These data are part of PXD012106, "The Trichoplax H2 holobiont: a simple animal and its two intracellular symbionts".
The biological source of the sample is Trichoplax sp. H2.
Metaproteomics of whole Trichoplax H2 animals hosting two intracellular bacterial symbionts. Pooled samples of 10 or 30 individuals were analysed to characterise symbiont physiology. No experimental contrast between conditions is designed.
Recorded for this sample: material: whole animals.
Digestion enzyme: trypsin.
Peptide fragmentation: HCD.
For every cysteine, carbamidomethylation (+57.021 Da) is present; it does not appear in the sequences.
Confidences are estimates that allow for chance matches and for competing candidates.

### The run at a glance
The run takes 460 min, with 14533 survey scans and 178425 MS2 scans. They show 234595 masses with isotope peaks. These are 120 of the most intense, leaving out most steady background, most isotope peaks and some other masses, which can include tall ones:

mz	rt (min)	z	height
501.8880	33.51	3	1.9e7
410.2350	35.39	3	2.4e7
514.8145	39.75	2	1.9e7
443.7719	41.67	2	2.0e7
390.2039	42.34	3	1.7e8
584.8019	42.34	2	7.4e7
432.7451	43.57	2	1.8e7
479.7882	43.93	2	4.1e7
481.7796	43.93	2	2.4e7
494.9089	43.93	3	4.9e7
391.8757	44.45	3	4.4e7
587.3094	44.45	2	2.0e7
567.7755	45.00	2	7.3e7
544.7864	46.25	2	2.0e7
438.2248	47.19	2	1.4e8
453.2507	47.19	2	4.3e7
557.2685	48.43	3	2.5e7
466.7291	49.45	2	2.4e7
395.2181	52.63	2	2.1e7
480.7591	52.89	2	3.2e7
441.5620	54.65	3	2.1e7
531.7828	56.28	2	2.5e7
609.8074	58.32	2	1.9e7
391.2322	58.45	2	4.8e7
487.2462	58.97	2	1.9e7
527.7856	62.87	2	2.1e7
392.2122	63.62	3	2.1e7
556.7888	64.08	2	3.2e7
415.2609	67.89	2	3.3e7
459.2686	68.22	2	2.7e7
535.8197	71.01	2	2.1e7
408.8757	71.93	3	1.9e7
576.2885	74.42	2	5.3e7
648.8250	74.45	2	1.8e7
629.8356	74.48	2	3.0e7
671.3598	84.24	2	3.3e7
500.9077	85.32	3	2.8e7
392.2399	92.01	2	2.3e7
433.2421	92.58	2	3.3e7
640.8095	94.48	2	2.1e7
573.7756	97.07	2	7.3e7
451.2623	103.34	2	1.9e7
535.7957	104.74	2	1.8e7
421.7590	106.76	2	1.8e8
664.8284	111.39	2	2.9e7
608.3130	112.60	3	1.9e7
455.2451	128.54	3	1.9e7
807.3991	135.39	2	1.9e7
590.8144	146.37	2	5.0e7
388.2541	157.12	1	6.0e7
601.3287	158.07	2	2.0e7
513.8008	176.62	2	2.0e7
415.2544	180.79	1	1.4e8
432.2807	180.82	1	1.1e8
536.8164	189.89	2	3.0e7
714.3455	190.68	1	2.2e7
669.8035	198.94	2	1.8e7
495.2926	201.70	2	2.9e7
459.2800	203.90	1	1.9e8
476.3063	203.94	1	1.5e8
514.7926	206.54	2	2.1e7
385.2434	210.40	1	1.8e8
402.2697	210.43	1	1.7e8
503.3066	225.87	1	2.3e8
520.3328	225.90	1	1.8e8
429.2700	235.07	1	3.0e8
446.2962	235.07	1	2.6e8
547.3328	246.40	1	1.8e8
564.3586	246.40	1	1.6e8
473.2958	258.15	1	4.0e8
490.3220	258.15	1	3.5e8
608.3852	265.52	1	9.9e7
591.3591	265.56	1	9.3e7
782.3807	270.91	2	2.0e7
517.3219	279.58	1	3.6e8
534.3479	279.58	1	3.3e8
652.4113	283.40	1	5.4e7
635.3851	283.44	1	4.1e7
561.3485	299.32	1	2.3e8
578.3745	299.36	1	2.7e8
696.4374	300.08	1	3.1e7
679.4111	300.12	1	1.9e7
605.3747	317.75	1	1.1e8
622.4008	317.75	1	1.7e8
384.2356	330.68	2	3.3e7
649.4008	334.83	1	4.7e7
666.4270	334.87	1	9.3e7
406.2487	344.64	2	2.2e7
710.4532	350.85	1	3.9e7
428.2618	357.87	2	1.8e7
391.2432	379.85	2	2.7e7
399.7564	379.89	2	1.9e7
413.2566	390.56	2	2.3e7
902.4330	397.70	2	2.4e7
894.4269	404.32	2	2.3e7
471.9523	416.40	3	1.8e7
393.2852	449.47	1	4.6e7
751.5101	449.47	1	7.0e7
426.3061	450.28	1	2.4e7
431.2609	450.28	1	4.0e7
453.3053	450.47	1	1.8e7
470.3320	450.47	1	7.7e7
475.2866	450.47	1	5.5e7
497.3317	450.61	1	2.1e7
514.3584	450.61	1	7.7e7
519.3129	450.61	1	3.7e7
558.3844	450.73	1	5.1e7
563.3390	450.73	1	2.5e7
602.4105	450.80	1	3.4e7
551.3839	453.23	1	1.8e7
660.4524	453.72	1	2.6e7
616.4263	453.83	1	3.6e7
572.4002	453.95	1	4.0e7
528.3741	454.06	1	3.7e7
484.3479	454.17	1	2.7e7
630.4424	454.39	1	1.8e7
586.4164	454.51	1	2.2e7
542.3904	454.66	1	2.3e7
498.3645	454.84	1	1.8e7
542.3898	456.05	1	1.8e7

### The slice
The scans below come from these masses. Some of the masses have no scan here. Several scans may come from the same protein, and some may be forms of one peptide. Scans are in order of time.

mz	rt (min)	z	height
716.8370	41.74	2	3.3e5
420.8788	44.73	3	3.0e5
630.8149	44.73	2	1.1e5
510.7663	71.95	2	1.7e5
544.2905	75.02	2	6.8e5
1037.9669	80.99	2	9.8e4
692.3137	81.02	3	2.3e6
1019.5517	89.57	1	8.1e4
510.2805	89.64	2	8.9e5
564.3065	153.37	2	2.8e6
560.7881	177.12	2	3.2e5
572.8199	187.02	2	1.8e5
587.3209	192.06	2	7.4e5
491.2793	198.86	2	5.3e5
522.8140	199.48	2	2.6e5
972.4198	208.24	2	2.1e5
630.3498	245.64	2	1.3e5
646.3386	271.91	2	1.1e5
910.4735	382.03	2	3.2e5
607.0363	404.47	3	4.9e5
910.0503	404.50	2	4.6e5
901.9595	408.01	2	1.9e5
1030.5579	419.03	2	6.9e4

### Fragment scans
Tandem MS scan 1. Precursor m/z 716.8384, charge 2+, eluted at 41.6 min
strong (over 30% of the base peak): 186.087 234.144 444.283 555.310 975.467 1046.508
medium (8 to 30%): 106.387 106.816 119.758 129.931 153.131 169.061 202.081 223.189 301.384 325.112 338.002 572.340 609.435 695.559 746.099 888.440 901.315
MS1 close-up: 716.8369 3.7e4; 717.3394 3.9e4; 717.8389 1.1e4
Potential peptides:
* ANNSASGSGDQPLSK (secure)
Fragment matches: 169.061 = b2-NH3, 186.087 = b2, 202.081 = internal NS, 234.144 = y2, 444.283 = y4, 555.310 = y5-NH3, 572.340 = y5, 888.440 = y9, 975.467 = y10, 1046.508 = y11

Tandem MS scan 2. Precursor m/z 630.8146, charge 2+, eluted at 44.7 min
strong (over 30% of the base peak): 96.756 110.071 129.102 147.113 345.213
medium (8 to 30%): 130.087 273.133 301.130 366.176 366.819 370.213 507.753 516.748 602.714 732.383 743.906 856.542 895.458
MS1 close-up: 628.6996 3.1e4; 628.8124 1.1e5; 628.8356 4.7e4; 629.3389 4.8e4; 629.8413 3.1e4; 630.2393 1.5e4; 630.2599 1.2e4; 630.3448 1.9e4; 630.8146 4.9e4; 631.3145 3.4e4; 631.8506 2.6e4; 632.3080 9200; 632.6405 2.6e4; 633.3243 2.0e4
Potential peptides:
* IDHYTAAGSPTK (probable)
Fragment matches: 110.071 = immonium H, 129.102 = y1-H2O, 130.087 = y1-NH3, 147.113 = y1, 273.133 = internal HY-CO, 301.130 = internal HY, 345.213 = y3, 366.176 = b3, 507.753 = y10-H2O^2+, 732.383 = y8, 895.458 = y9

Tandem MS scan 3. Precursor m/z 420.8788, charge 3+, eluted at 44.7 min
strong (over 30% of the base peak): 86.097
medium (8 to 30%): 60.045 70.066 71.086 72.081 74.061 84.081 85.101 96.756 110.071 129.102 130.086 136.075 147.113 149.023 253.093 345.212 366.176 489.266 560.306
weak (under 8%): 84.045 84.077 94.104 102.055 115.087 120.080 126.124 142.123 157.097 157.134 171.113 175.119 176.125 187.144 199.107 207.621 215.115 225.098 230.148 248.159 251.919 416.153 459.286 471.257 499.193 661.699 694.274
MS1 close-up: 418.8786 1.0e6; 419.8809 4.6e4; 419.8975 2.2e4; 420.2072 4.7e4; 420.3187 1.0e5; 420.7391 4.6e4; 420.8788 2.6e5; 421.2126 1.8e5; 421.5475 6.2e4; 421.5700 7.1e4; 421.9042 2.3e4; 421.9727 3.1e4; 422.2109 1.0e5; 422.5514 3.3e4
Same neutral mass as scan 2, at another charge and at about the same time. Shared peaks include that scan's b3, y1 and y3.
Potential peptides:
* IDHYTAAGSPTK (secure)
Fragment matches: 60.045 = immonium S, 70.066 = immonium P, 74.061 = y1^2+, 84.081 = immonium K-NH3, 86.097 = immonium L/I, 110.071 = immonium H, 129.102 = y1-H2O, 130.086 = y1-NH3, 136.075 = immonium Y, 147.113 = y1, 171.113 = internal PT-CO, 199.107 = internal PT, 207.621 = y4-H2O^2+, 225.098 = internal DH-CO, 230.148 = y2-H2O, 248.159 = y2, 253.093 = internal DH, 345.212 = y3, 366.176 = b3, 416.153 = internal DHY, 471.257 = y5-H2O, 489.266 = y5, 560.306 = y6

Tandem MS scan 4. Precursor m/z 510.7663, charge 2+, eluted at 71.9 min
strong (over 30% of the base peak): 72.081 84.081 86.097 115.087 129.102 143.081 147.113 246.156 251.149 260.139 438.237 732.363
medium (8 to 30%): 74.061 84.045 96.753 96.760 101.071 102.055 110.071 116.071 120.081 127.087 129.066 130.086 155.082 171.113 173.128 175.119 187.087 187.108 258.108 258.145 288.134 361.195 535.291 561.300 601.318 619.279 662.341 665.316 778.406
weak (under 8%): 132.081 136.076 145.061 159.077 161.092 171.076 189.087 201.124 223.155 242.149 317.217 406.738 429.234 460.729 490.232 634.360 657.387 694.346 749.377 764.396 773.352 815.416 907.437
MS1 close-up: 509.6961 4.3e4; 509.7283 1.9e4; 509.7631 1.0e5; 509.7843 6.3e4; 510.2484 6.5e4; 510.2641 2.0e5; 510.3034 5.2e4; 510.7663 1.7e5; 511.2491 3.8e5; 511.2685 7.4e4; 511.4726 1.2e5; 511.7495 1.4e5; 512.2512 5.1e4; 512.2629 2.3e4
Potential peptides:
* LGTSTSLDAR (probable)
Fragment matches: 74.061 = immonium T, 86.097 = immonium L/I, 171.113 = b2, 175.119 = y1, 246.156 = y2, 561.300 = y5, 662.341 = y6, 732.363 = y7-NH3, 749.377 = y7, 907.437 = y9

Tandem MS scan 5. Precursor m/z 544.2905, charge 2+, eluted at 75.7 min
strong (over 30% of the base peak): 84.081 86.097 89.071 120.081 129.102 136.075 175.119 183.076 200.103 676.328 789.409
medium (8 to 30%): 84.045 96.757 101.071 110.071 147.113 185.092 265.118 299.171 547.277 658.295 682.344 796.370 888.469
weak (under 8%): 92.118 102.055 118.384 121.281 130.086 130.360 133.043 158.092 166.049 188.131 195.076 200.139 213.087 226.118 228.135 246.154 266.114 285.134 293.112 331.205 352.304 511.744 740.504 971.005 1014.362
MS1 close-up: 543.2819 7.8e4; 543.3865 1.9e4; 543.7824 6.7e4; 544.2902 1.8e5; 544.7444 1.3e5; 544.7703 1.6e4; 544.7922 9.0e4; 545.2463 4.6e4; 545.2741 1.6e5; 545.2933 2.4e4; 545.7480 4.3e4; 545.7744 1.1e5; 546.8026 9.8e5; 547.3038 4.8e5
Potential peptides:
* AQVLESEGVR (secure)
Fragment matches: 84.045 = immonium E-H2O, 86.097 = immonium L/I, 101.071 = immonium Q, 102.055 = immonium E, 158.092 = y1-NH3, 175.119 = y1, 183.076 = b2-NH3, 200.103 = b2, 200.139 = internal QV-CO, 228.135 = internal QV, 299.171 = b3, 331.205 = y3, 547.277 = y5, 676.328 = y6, 789.409 = y7, 796.370 = b8-H2O, 888.469 = y8

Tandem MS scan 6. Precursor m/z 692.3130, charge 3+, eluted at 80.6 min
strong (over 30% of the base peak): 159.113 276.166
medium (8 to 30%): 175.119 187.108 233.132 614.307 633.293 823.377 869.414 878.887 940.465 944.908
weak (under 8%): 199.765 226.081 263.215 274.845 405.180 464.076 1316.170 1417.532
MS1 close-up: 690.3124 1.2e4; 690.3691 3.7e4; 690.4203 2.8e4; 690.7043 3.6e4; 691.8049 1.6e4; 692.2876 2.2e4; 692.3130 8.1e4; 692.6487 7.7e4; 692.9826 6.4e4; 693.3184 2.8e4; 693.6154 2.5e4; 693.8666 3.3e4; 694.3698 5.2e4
Potential peptides:
* SVDQSSEDSSLAHVNQDTR (probable)
Fragment matches: 159.113 = a2, 175.119 = y1, 187.108 = b2, 276.166 = y2, 614.307 = y11^2+, 633.293 = y5, 823.377 = y15^2+, 869.414 = y7, 878.887 = y16-NH3^2+, 940.465 = y8, 944.908 = y17^2+

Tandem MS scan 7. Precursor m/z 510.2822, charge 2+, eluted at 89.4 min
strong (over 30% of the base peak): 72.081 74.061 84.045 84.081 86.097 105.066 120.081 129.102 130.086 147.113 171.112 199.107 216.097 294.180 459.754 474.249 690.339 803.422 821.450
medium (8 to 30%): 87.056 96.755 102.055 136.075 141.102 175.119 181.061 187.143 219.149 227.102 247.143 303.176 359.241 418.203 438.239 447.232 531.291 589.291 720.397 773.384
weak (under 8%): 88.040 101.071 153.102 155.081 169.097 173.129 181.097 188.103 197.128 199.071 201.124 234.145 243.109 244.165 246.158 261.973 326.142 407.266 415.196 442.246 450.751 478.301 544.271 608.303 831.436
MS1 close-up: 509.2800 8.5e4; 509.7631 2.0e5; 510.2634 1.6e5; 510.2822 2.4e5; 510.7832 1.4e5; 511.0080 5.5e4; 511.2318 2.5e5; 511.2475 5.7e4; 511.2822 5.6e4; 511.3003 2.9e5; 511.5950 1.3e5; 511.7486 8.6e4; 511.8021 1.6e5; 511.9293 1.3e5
Potential peptides:
* TPTNQALFK (secure)
Fragment matches: 74.061 = a1, 84.045 = immonium Q-NH3, 84.081 = immonium K-NH3, 86.097 = immonium L/I, 87.056 = immonium N, 101.071 = immonium Q, 120.081 = immonium F, 129.102 = y1-H2O, 130.086 = y1-NH3, 147.113 = y1, 171.112 = a2, 181.097 = b2-H2O, 199.107 = b2, 294.180 = y2, 407.266 = y3, 415.196 = internal TNQA, 450.751 = y8-H2O^2+, 459.754 = y8^2+, 478.301 = y4, 720.397 = y6, 821.450 = y7

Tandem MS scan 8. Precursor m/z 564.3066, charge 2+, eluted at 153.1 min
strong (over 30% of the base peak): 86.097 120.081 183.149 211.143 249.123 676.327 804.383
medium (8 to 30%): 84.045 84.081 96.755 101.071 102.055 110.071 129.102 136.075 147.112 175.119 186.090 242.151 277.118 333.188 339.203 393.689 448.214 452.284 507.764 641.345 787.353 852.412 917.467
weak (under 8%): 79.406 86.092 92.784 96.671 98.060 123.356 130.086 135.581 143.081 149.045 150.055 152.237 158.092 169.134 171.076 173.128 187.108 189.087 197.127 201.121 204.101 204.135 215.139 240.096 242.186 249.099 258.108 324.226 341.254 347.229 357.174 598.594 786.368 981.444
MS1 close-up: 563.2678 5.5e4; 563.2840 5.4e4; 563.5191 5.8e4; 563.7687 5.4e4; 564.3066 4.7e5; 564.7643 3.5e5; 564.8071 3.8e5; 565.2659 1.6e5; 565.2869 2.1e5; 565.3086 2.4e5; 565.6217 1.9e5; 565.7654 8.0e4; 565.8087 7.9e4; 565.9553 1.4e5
Potential peptides:
* LPLQIDDASR (secure)
Fragment matches: 84.045 = immonium Q-NH3, 86.097 = immonium L/I, 101.071 = immonium Q, 158.092 = y1-NH3, 175.119 = y1, 183.149 = a2, 211.143 = b2, 242.151 = internal LQ, 324.226 = b3, 333.188 = y3, 339.203 = internal PLQ, 357.174 = internal QID, 393.689 = y7-H2O^2+, 448.214 = y4, 452.284 = b4, 507.764 = y9^2+, 676.327 = y6, 786.368 = y7-H2O, 787.353 = y7-NH3, 804.383 = y7, 917.467 = y8

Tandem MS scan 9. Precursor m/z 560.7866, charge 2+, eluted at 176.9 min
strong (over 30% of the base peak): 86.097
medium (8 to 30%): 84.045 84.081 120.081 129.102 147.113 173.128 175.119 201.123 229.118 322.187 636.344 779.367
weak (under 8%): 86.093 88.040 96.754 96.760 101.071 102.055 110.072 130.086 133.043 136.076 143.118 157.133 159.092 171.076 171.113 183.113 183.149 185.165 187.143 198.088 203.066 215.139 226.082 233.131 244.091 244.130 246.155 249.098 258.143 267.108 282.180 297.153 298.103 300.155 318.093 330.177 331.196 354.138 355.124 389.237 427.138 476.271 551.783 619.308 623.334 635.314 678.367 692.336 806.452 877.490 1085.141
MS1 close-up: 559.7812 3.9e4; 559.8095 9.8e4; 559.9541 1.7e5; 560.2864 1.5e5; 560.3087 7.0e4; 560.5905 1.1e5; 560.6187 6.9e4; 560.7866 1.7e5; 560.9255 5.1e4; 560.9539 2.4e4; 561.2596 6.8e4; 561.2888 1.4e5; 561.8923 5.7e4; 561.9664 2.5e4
Potential peptides:
* LDISGPTDFR (favoured)
Fragment matches: 86.097 = immonium L/I, 88.040 = immonium D, 120.081 = immonium F, 175.119 = y1, 201.123 = a2, 229.118 = b2, 258.143 = internal ISG, 322.187 = y2, 551.783 = p-H2O^2+, 635.314 = y5, 692.336 = y6, 779.367 = y7

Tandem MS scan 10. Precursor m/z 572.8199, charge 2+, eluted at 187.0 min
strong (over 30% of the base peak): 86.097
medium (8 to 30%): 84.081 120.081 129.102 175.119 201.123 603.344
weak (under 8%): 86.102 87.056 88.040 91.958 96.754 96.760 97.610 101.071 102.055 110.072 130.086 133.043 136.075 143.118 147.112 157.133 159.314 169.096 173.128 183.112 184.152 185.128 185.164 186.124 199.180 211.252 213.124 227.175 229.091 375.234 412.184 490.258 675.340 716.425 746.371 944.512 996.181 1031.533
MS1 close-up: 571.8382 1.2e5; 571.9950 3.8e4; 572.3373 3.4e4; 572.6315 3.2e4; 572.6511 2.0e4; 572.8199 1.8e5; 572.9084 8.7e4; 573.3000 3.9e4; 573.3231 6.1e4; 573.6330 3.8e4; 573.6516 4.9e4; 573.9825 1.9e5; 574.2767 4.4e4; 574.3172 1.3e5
Potential peptides:
* ISNNLLDSIR (secure)
Fragment matches: 86.097 = immonium L/I, 87.056 = immonium N, 88.040 = immonium D, 173.128 = a2, 175.119 = y1, 183.112 = b2-H2O, 199.180 = internal LL-CO, 201.123 = b2, 227.175 = internal LL, 229.091 = internal NN, 375.234 = y3, 412.184 = b4-NH3, 490.258 = y4, 603.344 = y5, 716.425 = y6, 944.512 = y8, 1031.533 = y9

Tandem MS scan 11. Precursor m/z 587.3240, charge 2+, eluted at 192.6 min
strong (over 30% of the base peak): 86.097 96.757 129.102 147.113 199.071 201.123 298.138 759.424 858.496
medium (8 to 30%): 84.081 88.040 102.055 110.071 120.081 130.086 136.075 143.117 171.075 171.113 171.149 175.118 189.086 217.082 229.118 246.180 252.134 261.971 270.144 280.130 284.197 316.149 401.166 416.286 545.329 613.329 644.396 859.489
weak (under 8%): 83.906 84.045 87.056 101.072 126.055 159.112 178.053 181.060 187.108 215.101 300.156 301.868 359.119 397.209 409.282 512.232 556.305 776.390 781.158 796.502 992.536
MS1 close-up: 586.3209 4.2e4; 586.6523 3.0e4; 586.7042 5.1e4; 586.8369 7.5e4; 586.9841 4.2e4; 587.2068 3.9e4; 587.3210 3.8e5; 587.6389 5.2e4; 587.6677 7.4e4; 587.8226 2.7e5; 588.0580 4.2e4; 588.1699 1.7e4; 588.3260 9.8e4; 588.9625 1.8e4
Potential peptides:
* ESVVDVEGIVK (secure)
Fragment matches: 84.045 = immonium E-H2O, 84.081 = immonium K-NH3, 86.097 = immonium L/I, 88.040 = immonium D, 102.055 = a1, 129.102 = y1-H2O, 130.086 = y1-NH3, 143.117 = internal GI-CO, 147.113 = y1, 159.112 = internal SV-CO, 171.113 = internal GI, 187.108 = internal SV, 189.086 = a2, 199.071 = b2-H2O, 201.123 = internal VE-CO, 215.101 = internal VD, 217.082 = b2, 229.118 = internal VE, 246.180 = y2, 298.138 = b3-H2O, 300.156 = internal EGI, 316.149 = b3, 397.209 = b4-H2O, 401.166 = internal DVEG, 416.286 = y4, 512.232 = b5-H2O, 545.329 = y5, 644.396 = y6, 759.424 = y7, 858.496 = y8

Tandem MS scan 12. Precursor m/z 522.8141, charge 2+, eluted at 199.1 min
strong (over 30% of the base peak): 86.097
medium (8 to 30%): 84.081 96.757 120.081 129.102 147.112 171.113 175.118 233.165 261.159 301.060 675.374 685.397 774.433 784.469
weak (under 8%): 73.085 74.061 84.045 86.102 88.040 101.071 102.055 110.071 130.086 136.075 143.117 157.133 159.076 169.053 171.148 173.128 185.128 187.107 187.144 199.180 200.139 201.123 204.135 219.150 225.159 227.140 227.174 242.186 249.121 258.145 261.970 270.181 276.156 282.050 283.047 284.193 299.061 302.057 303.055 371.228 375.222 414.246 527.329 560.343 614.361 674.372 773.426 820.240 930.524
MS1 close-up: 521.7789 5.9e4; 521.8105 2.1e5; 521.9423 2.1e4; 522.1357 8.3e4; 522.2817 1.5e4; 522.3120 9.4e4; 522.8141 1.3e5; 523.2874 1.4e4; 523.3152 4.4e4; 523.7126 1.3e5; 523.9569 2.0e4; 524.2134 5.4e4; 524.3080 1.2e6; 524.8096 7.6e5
Potential peptides:
* LFVASLAAPR (secure)
Fragment matches: 86.097 = immonium L/I, 120.081 = immonium F, 143.117 = internal VA-CO, 157.133 = internal LA-CO, 159.076 = internal AS, 171.113 = internal VA, 173.128 = internal SL-CO, 175.118 = y1, 185.128 = internal LA, 201.123 = internal SL, 233.165 = a2, 258.145 = internal VAS, 261.159 = b2, 371.228 = internal VASL, 414.246 = y4, 527.329 = y5, 614.361 = y6, 685.397 = y7, 784.469 = y8

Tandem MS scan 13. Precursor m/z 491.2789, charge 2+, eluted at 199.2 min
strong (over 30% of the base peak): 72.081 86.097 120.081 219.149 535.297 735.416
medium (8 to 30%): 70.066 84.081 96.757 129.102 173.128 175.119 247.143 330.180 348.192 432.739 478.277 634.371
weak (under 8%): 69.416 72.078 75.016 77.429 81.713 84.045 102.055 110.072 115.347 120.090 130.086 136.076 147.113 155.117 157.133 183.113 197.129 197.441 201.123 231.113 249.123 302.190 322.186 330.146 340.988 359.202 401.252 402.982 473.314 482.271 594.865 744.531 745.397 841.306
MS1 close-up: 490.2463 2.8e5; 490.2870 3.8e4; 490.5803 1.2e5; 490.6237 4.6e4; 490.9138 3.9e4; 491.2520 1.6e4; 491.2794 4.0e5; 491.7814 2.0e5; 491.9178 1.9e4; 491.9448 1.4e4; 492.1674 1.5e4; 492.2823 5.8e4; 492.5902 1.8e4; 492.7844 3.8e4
Potential peptides:
* VFTVGGVFR (secure)
Fragment matches: 72.081 = immonium V, 120.081 = immonium F, 173.128 = internal TV-CO, 175.119 = y1, 183.113 = internal TV-H2O, 201.123 = internal TV, 219.149 = a2, 231.113 = internal FT-H2O, 247.143 = b2, 249.123 = internal FT, 322.186 = y2, 330.180 = b3-H2O, 348.192 = b3, 359.202 = y7-H2O^2+, 432.739 = y8-H2O^2+, 478.277 = y4, 482.271 = p-H2O^2+, 535.297 = y5, 634.371 = y6, 735.416 = y7

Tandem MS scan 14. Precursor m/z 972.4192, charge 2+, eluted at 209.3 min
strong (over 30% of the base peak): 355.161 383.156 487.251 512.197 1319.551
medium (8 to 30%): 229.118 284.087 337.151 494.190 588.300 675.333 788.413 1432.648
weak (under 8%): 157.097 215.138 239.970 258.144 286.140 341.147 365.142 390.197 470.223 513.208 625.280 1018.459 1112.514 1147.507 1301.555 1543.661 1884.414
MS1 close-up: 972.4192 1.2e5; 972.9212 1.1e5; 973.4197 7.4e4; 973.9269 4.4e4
Potential peptides:
* EN(-nh3)GVEIGDEDDLSTPNEK (favoured)
Fragment matches: 157.097 = internal GV, 229.118 = internal VE, 258.144 = y2-H2O, 284.087 = b3, 286.140 = internal GVE, 341.147 = internal PNE, 355.161 = a4, 365.142 = b4-H2O, 383.156 = b4, 390.197 = y3, 470.223 = y4-NH3, 487.251 = y4, 494.190 = b5-H2O, 512.197 = b5, 588.300 = y5, 625.280 = b6, 675.333 = y6, 788.413 = y7, 1018.459 = y9, 1147.507 = y10, 1301.555 = y12-H2O, 1319.551 = y12, 1432.648 = y13, 1543.661 = y14-H2O

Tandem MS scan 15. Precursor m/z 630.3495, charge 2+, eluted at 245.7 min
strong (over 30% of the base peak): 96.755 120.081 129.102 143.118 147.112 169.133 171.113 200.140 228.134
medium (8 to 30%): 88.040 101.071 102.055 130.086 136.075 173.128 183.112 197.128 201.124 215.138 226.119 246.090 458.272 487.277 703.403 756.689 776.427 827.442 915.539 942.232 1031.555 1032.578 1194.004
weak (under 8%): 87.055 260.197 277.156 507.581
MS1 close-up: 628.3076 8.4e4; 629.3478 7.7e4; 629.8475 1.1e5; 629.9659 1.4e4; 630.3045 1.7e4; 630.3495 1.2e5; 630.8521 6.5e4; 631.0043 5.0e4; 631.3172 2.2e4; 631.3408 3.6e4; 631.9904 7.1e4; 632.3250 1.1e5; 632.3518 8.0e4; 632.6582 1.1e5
Potential peptides: no confident match

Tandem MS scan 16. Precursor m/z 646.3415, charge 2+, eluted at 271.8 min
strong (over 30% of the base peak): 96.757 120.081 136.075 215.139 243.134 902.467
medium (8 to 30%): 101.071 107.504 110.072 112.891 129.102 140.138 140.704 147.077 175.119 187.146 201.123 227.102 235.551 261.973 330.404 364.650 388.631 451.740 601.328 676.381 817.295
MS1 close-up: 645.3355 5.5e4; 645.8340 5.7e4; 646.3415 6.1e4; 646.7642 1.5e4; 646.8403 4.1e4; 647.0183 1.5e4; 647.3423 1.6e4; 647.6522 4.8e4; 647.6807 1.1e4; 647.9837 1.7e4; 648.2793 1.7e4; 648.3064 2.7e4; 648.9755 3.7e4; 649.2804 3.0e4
Potential peptides:
* LEFPEAVSMLR (probable)
Fragment matches: 120.081 = immonium F, 175.119 = y1, 215.139 = a2, 227.102 = internal PE, 243.134 = b2, 451.740 = y8^2+, 676.381 = y6, 902.467 = y8

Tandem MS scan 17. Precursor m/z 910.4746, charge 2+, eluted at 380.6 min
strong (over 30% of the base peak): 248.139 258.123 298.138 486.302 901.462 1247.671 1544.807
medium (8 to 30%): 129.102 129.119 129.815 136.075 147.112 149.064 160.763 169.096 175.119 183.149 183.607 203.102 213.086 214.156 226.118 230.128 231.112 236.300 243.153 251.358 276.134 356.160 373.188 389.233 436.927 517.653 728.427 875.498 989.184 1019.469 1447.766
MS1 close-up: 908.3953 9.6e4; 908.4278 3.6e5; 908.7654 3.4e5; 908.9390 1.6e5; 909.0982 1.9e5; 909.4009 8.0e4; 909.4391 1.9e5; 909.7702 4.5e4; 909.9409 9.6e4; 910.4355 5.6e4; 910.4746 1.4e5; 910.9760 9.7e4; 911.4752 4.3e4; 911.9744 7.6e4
Potential peptides:
* QFPAEPFQFIEPTLR (secure)
Fragment matches: 169.096 = internal PA, 175.119 = y1, 248.139 = a2, 258.123 = b2-H2O, 276.134 = b2, 298.138 = internal PAE, 356.160 = b3-NH3, 373.188 = b3, 486.302 = y4, 728.427 = y6, 875.498 = y7, 901.462 = p-H2O^2+, 1247.671 = y10, 1447.766 = y12, 1544.807 = y13

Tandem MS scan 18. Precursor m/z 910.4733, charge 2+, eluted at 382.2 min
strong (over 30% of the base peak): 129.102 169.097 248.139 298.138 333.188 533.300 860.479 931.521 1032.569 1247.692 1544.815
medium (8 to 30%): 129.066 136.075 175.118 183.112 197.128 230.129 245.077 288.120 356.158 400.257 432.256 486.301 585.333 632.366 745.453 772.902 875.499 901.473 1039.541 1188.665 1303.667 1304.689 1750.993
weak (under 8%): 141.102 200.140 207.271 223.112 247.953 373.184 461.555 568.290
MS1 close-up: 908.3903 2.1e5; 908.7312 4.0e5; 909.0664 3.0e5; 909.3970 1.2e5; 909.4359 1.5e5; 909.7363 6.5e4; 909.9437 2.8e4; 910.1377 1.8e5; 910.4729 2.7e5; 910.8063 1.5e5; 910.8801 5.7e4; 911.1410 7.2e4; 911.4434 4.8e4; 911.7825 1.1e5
The same precursor as scan 17, but 2 min later. Recurring here: scan 17's b3, y1, y4, y7, y10 and y13.
Potential peptides:
* QFPAEPFQFIEPTLR (probable)
Fragment matches: 175.118 = y1, 248.139 = a2, 298.138 = internal PAE, 356.158 = b3-NH3, 373.184 = b3, 486.301 = y4, 772.902 = y13^2+, 875.499 = y7, 901.473 = p-H2O^2+, 1247.692 = y10, 1544.815 = y13

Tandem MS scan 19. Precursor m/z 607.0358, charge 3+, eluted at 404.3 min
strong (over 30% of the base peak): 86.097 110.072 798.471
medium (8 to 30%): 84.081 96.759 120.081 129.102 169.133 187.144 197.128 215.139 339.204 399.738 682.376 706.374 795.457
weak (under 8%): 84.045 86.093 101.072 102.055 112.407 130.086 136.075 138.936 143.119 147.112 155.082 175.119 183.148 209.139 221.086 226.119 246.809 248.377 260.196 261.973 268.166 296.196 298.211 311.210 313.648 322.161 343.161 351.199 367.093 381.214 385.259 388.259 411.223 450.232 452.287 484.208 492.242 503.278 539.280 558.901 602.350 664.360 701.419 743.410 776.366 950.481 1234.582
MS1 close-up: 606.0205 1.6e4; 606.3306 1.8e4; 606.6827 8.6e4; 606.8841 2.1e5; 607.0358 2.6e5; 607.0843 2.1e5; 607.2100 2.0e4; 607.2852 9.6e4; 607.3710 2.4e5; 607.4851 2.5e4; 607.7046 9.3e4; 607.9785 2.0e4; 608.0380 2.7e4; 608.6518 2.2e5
Potential peptides:
* TLEPGLAILLPVVDQIK (secure)
Fragment matches: 84.045 = immonium E-H2O, 84.081 = immonium K-NH3, 86.097 = immonium L/I, 101.072 = immonium Q, 102.055 = immonium E, 129.102 = y1-H2O, 130.086 = y1-NH3, 147.112 = y1, 155.082 = internal PG, 187.144 = a2, 197.128 = b2-H2O, 215.139 = b2, 260.196 = y2, 268.166 = internal PGL, 296.196 = internal PVV, 298.211 = internal LAI, 339.204 = internal PGLA, 343.161 = internal VDQ, 388.259 = y3, 399.738 = y7^2+, 411.223 = internal PVVD, 452.287 = internal PGLAI, 503.278 = y4, 539.280 = internal PVVDQ, 602.350 = y5, 664.360 = b7-H2O, 682.376 = b7, 701.419 = y6, 795.457 = b8, 798.471 = y7

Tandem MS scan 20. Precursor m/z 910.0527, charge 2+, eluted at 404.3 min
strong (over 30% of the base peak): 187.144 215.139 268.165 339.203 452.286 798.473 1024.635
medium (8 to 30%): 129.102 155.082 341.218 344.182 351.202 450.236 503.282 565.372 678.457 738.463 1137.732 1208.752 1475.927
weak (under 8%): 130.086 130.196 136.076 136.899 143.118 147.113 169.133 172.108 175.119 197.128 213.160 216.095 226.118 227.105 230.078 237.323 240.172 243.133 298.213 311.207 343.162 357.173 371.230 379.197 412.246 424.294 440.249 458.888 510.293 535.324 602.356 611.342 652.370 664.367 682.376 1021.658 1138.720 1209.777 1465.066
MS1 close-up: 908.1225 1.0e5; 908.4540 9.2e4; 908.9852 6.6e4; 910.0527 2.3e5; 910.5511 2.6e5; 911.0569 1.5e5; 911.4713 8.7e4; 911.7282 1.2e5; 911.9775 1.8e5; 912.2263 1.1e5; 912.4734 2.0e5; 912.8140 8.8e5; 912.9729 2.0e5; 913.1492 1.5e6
The same neutral mass as scan 19, at another charge and at about the same time. Recurring here: that scan's b2, b7, y1, y4, y5 and y7.
Potential peptides:
* TLEPGLAILLPVVDQIK (secure)
Fragment matches: 129.102 = y1-H2O, 130.086 = y1-NH3, 147.113 = y1, 155.082 = internal PG, 187.144 = a2, 197.128 = b2-H2O, 215.139 = b2, 227.105 = internal EP, 243.133 = internal LE, 268.165 = internal PGL, 298.213 = internal LAI, 339.203 = internal PGLA, 343.162 = internal VDQ, 344.182 = b3, 371.230 = y3-NH3, 452.286 = internal PGLAI, 503.282 = y4, 565.372 = internal PGLAIL, 602.356 = y5, 611.342 = b6, 652.370 = internal PVVDQI, 664.367 = b7-H2O, 682.376 = b7, 738.463 = y14^2+, 798.473 = y7, 1024.635 = y9, 1137.732 = y10, 1208.752 = y11, 1475.927 = y14

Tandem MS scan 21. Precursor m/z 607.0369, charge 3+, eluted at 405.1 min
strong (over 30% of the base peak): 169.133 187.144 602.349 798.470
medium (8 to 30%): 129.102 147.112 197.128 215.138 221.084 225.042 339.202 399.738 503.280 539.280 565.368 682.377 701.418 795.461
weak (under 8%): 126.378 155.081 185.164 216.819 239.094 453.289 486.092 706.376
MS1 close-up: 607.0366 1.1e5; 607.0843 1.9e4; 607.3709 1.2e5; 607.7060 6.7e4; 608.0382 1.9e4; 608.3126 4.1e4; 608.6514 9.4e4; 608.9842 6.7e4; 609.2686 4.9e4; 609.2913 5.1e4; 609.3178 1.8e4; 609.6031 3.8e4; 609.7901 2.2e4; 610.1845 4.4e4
The same neutral mass as scan 20, at another charge. The peaks in common include that scan's b2, b7, y1, y4, y5 and y7.
Potential peptides:
* TLEPGLAILLPVVDQIK (secure)
Fragment matches: 129.102 = y1-H2O, 147.112 = y1, 155.081 = internal PG, 187.144 = a2, 197.128 = b2-H2O, 215.138 = b2, 339.202 = internal PGLA, 399.738 = y7^2+, 503.280 = y4, 539.280 = internal PVVDQ, 565.368 = internal PGLAIL, 602.349 = y5, 682.377 = b7, 701.418 = y6, 795.461 = b8, 798.470 = y7

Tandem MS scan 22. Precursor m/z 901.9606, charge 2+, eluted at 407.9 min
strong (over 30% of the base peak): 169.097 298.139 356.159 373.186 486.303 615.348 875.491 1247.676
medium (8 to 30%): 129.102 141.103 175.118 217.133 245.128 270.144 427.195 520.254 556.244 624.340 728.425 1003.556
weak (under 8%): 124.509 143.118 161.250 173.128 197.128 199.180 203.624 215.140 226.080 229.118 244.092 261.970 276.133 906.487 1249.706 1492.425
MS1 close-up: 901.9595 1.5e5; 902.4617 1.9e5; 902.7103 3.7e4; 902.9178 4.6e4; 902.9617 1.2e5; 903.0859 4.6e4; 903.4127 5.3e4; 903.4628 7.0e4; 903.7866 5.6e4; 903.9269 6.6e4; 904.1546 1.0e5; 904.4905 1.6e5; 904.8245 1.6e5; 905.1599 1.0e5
Relative to scan 18, the neutral mass is about 17.03 Da lighter. Recurring here: scan 18's y1, y4, y7 and y10. Shifted by that mass: that scan's b3 to 356.159.
Potential peptides:
* (pyro)-QFPAEPFQFIEPTLR (secure)
Fragment matches: 141.103 = internal PA-CO, 169.097 = internal PA, 175.118 = y1, 197.128 = internal TL-H2O, 215.140 = internal TL, 217.133 = internal FP-CO, 245.128 = internal FP, 276.133 = internal FQ, 298.139 = internal PAE, 356.159 = b3, 373.186 = internal PFQ, 427.195 = b4, 486.303 = y4, 520.254 = internal PFQF, 556.244 = b5, 615.348 = y5, 624.340 = y10^2+, 728.425 = y6, 875.491 = y7, 1003.556 = y8, 1247.676 = y10

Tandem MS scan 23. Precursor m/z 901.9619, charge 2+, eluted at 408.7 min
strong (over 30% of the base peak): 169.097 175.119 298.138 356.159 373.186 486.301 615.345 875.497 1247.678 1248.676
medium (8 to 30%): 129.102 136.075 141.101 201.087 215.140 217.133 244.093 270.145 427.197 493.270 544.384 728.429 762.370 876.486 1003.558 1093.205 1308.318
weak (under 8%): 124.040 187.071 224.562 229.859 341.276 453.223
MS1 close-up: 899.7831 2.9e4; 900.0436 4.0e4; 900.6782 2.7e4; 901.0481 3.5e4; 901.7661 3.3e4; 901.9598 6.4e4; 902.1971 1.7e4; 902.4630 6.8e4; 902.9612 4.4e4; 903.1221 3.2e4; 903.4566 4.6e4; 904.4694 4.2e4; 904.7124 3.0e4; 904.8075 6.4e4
The same precursor as scan 22. Recurring here: scan 22's b4, y1, y4, y5, y6, y7, y8 and y10.
Potential peptides:
* (pyro)-QFPAEPFQFIEPTLR (secure)
Fragment matches: 141.101 = internal PA-CO, 169.097 = internal PA, 175.119 = y1, 201.087 = internal AE, 215.140 = internal TL, 298.138 = internal PAE, 356.159 = b3, 373.186 = internal PFQ, 427.197 = b4, 486.301 = y4, 615.345 = y5, 728.429 = y6, 875.497 = y7, 1003.558 = y8, 1247.678 = y10, 1248.676 = y10 isotope

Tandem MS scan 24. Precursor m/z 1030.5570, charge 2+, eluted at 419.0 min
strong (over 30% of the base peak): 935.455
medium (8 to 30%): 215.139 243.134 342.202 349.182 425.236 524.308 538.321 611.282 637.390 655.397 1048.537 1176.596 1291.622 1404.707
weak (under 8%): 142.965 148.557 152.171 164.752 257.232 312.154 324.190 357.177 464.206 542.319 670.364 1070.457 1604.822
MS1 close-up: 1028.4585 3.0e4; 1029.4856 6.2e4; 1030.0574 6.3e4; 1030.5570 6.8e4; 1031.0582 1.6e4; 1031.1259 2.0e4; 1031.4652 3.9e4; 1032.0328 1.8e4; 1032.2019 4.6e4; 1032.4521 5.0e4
Potential peptides:
* ELVLSLLDQLPNLFDSSR isolated at M+1 (secure)
Fragment matches: 215.139 = a2, 243.134 = b2, 324.190 = b3-H2O, 342.202 = b3, 349.182 = y3, 357.177 = internal LDQ, 464.206 = y4, 524.308 = b5-H2O, 542.319 = b5, 611.282 = y5, 637.390 = b6-H2O, 655.397 = b6, 935.455 = y8, 1048.537 = y9, 1176.596 = y10, 1291.622 = y11, 1404.707 = y12, 1604.822 = y14

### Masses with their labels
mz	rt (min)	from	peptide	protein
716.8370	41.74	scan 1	ANNSASGSGDQPLSK	Aspartate--tRNA ligase, cytoplasmic (B3RYB0)
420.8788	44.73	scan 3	IDHYTAAGSPTK	Band 7 domain-containing protein (B3RSS8)
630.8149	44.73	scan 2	IDHYTAAGSPTK	Band 7 domain-containing protein (B3RSS8)
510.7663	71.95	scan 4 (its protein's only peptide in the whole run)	LGTSTSLDAR	Protein transport protein Sec24B (B3S654) (rests on one peptide)
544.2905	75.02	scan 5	AQVLESEGVR	Band 7 domain-containing protein (B3RSS8)
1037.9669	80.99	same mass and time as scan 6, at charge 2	SVDQSSEDSSLAHVNQDTR	Aspartate--tRNA ligase, cytoplasmic (B3RYB0)
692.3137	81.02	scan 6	SVDQSSEDSSLAHVNQDTR	Aspartate--tRNA ligase, cytoplasmic (B3RYB0)
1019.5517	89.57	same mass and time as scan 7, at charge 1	TPTNQALFK	Aspartate--tRNA ligase, cytoplasmic (B3RYB0)
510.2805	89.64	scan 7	TPTNQALFK	Aspartate--tRNA ligase, cytoplasmic (B3RYB0)
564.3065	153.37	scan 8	LPLQIDDASR	Aspartate--tRNA ligase, cytoplasmic (B3RYB0)
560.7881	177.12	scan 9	LDISGPTDFR (uncertain)	WH1 domain-containing protein (B3RTH0), if the peptide is right
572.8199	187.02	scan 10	ISNNLLDSIR	WH1 domain-containing protein (B3RTH0)
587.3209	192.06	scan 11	ESVVDVEGIVK	Aspartate--tRNA ligase, cytoplasmic (B3RYB0)
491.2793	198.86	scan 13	VFTVGGVFR	Aspartate--tRNA ligase, cytoplasmic (B3RYB0)
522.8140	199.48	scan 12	LFVASLAAPR	Aspartate--tRNA ligase, cytoplasmic (B3RYB0)
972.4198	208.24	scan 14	EN(-nh3)GVEIGDEDDLSTPNEK (uncertain)	Aspartate--tRNA ligase, cytoplasmic (B3RYB0), if the peptide is right
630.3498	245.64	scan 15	no label	-
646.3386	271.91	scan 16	LEFPEAVSMLR	Aspartate--tRNA ligase, cytoplasmic (B3RYB0)
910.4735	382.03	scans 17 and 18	QFPAEPFQFIEPTLR	Aspartate--tRNA ligase, cytoplasmic (B3RYB0)
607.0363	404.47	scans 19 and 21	TLEPGLAILLPVVDQIK	Band 7 domain-containing protein (B3RSS8)
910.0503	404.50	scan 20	TLEPGLAILLPVVDQIK	Band 7 domain-containing protein (B3RSS8)
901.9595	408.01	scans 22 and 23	(pyro)-QFPAEPFQFIEPTLR	Aspartate--tRNA ligase, cytoplasmic (B3RYB0)
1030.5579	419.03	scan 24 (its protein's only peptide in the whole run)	ELVLSLLDQLPNLFDSSR isolated at M+1	Protein transport protein Sec24B (B3S654) (rests on one peptide)

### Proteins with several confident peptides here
- Scans 1, 6, 7, 8, 11, 12, 13, 16, 17, 18, 22 and 23: 9 peptides of Aspartate--tRNA ligase, cytoplasmic (TRIADDRAFT_56497, B3RYB0, Trichoplax adhaerens). These scans cover residues 7-21, 144-154, 175-213, 223-231, 299-307 and 365-390 of its 535 residues. Scan 14 may belong here too.
- Scans 2, 3, 5, 19, 20 and 21: 3 peptides of Band 7 domain-containing protein (TRIADDRAFT_54715, B3RSS8, Trichoplax adhaerens). These scans cover residues 69-85, 213-222 and 384-395 of its 411 residues.
- Scans 4 and 24: 2 peptides of Protein transport protein Sec24B (TRIADDRAFT_29956, B3S654, Trichoplax adhaerens). These scans cover residues 205-222 and 527-536 of its 706 residues.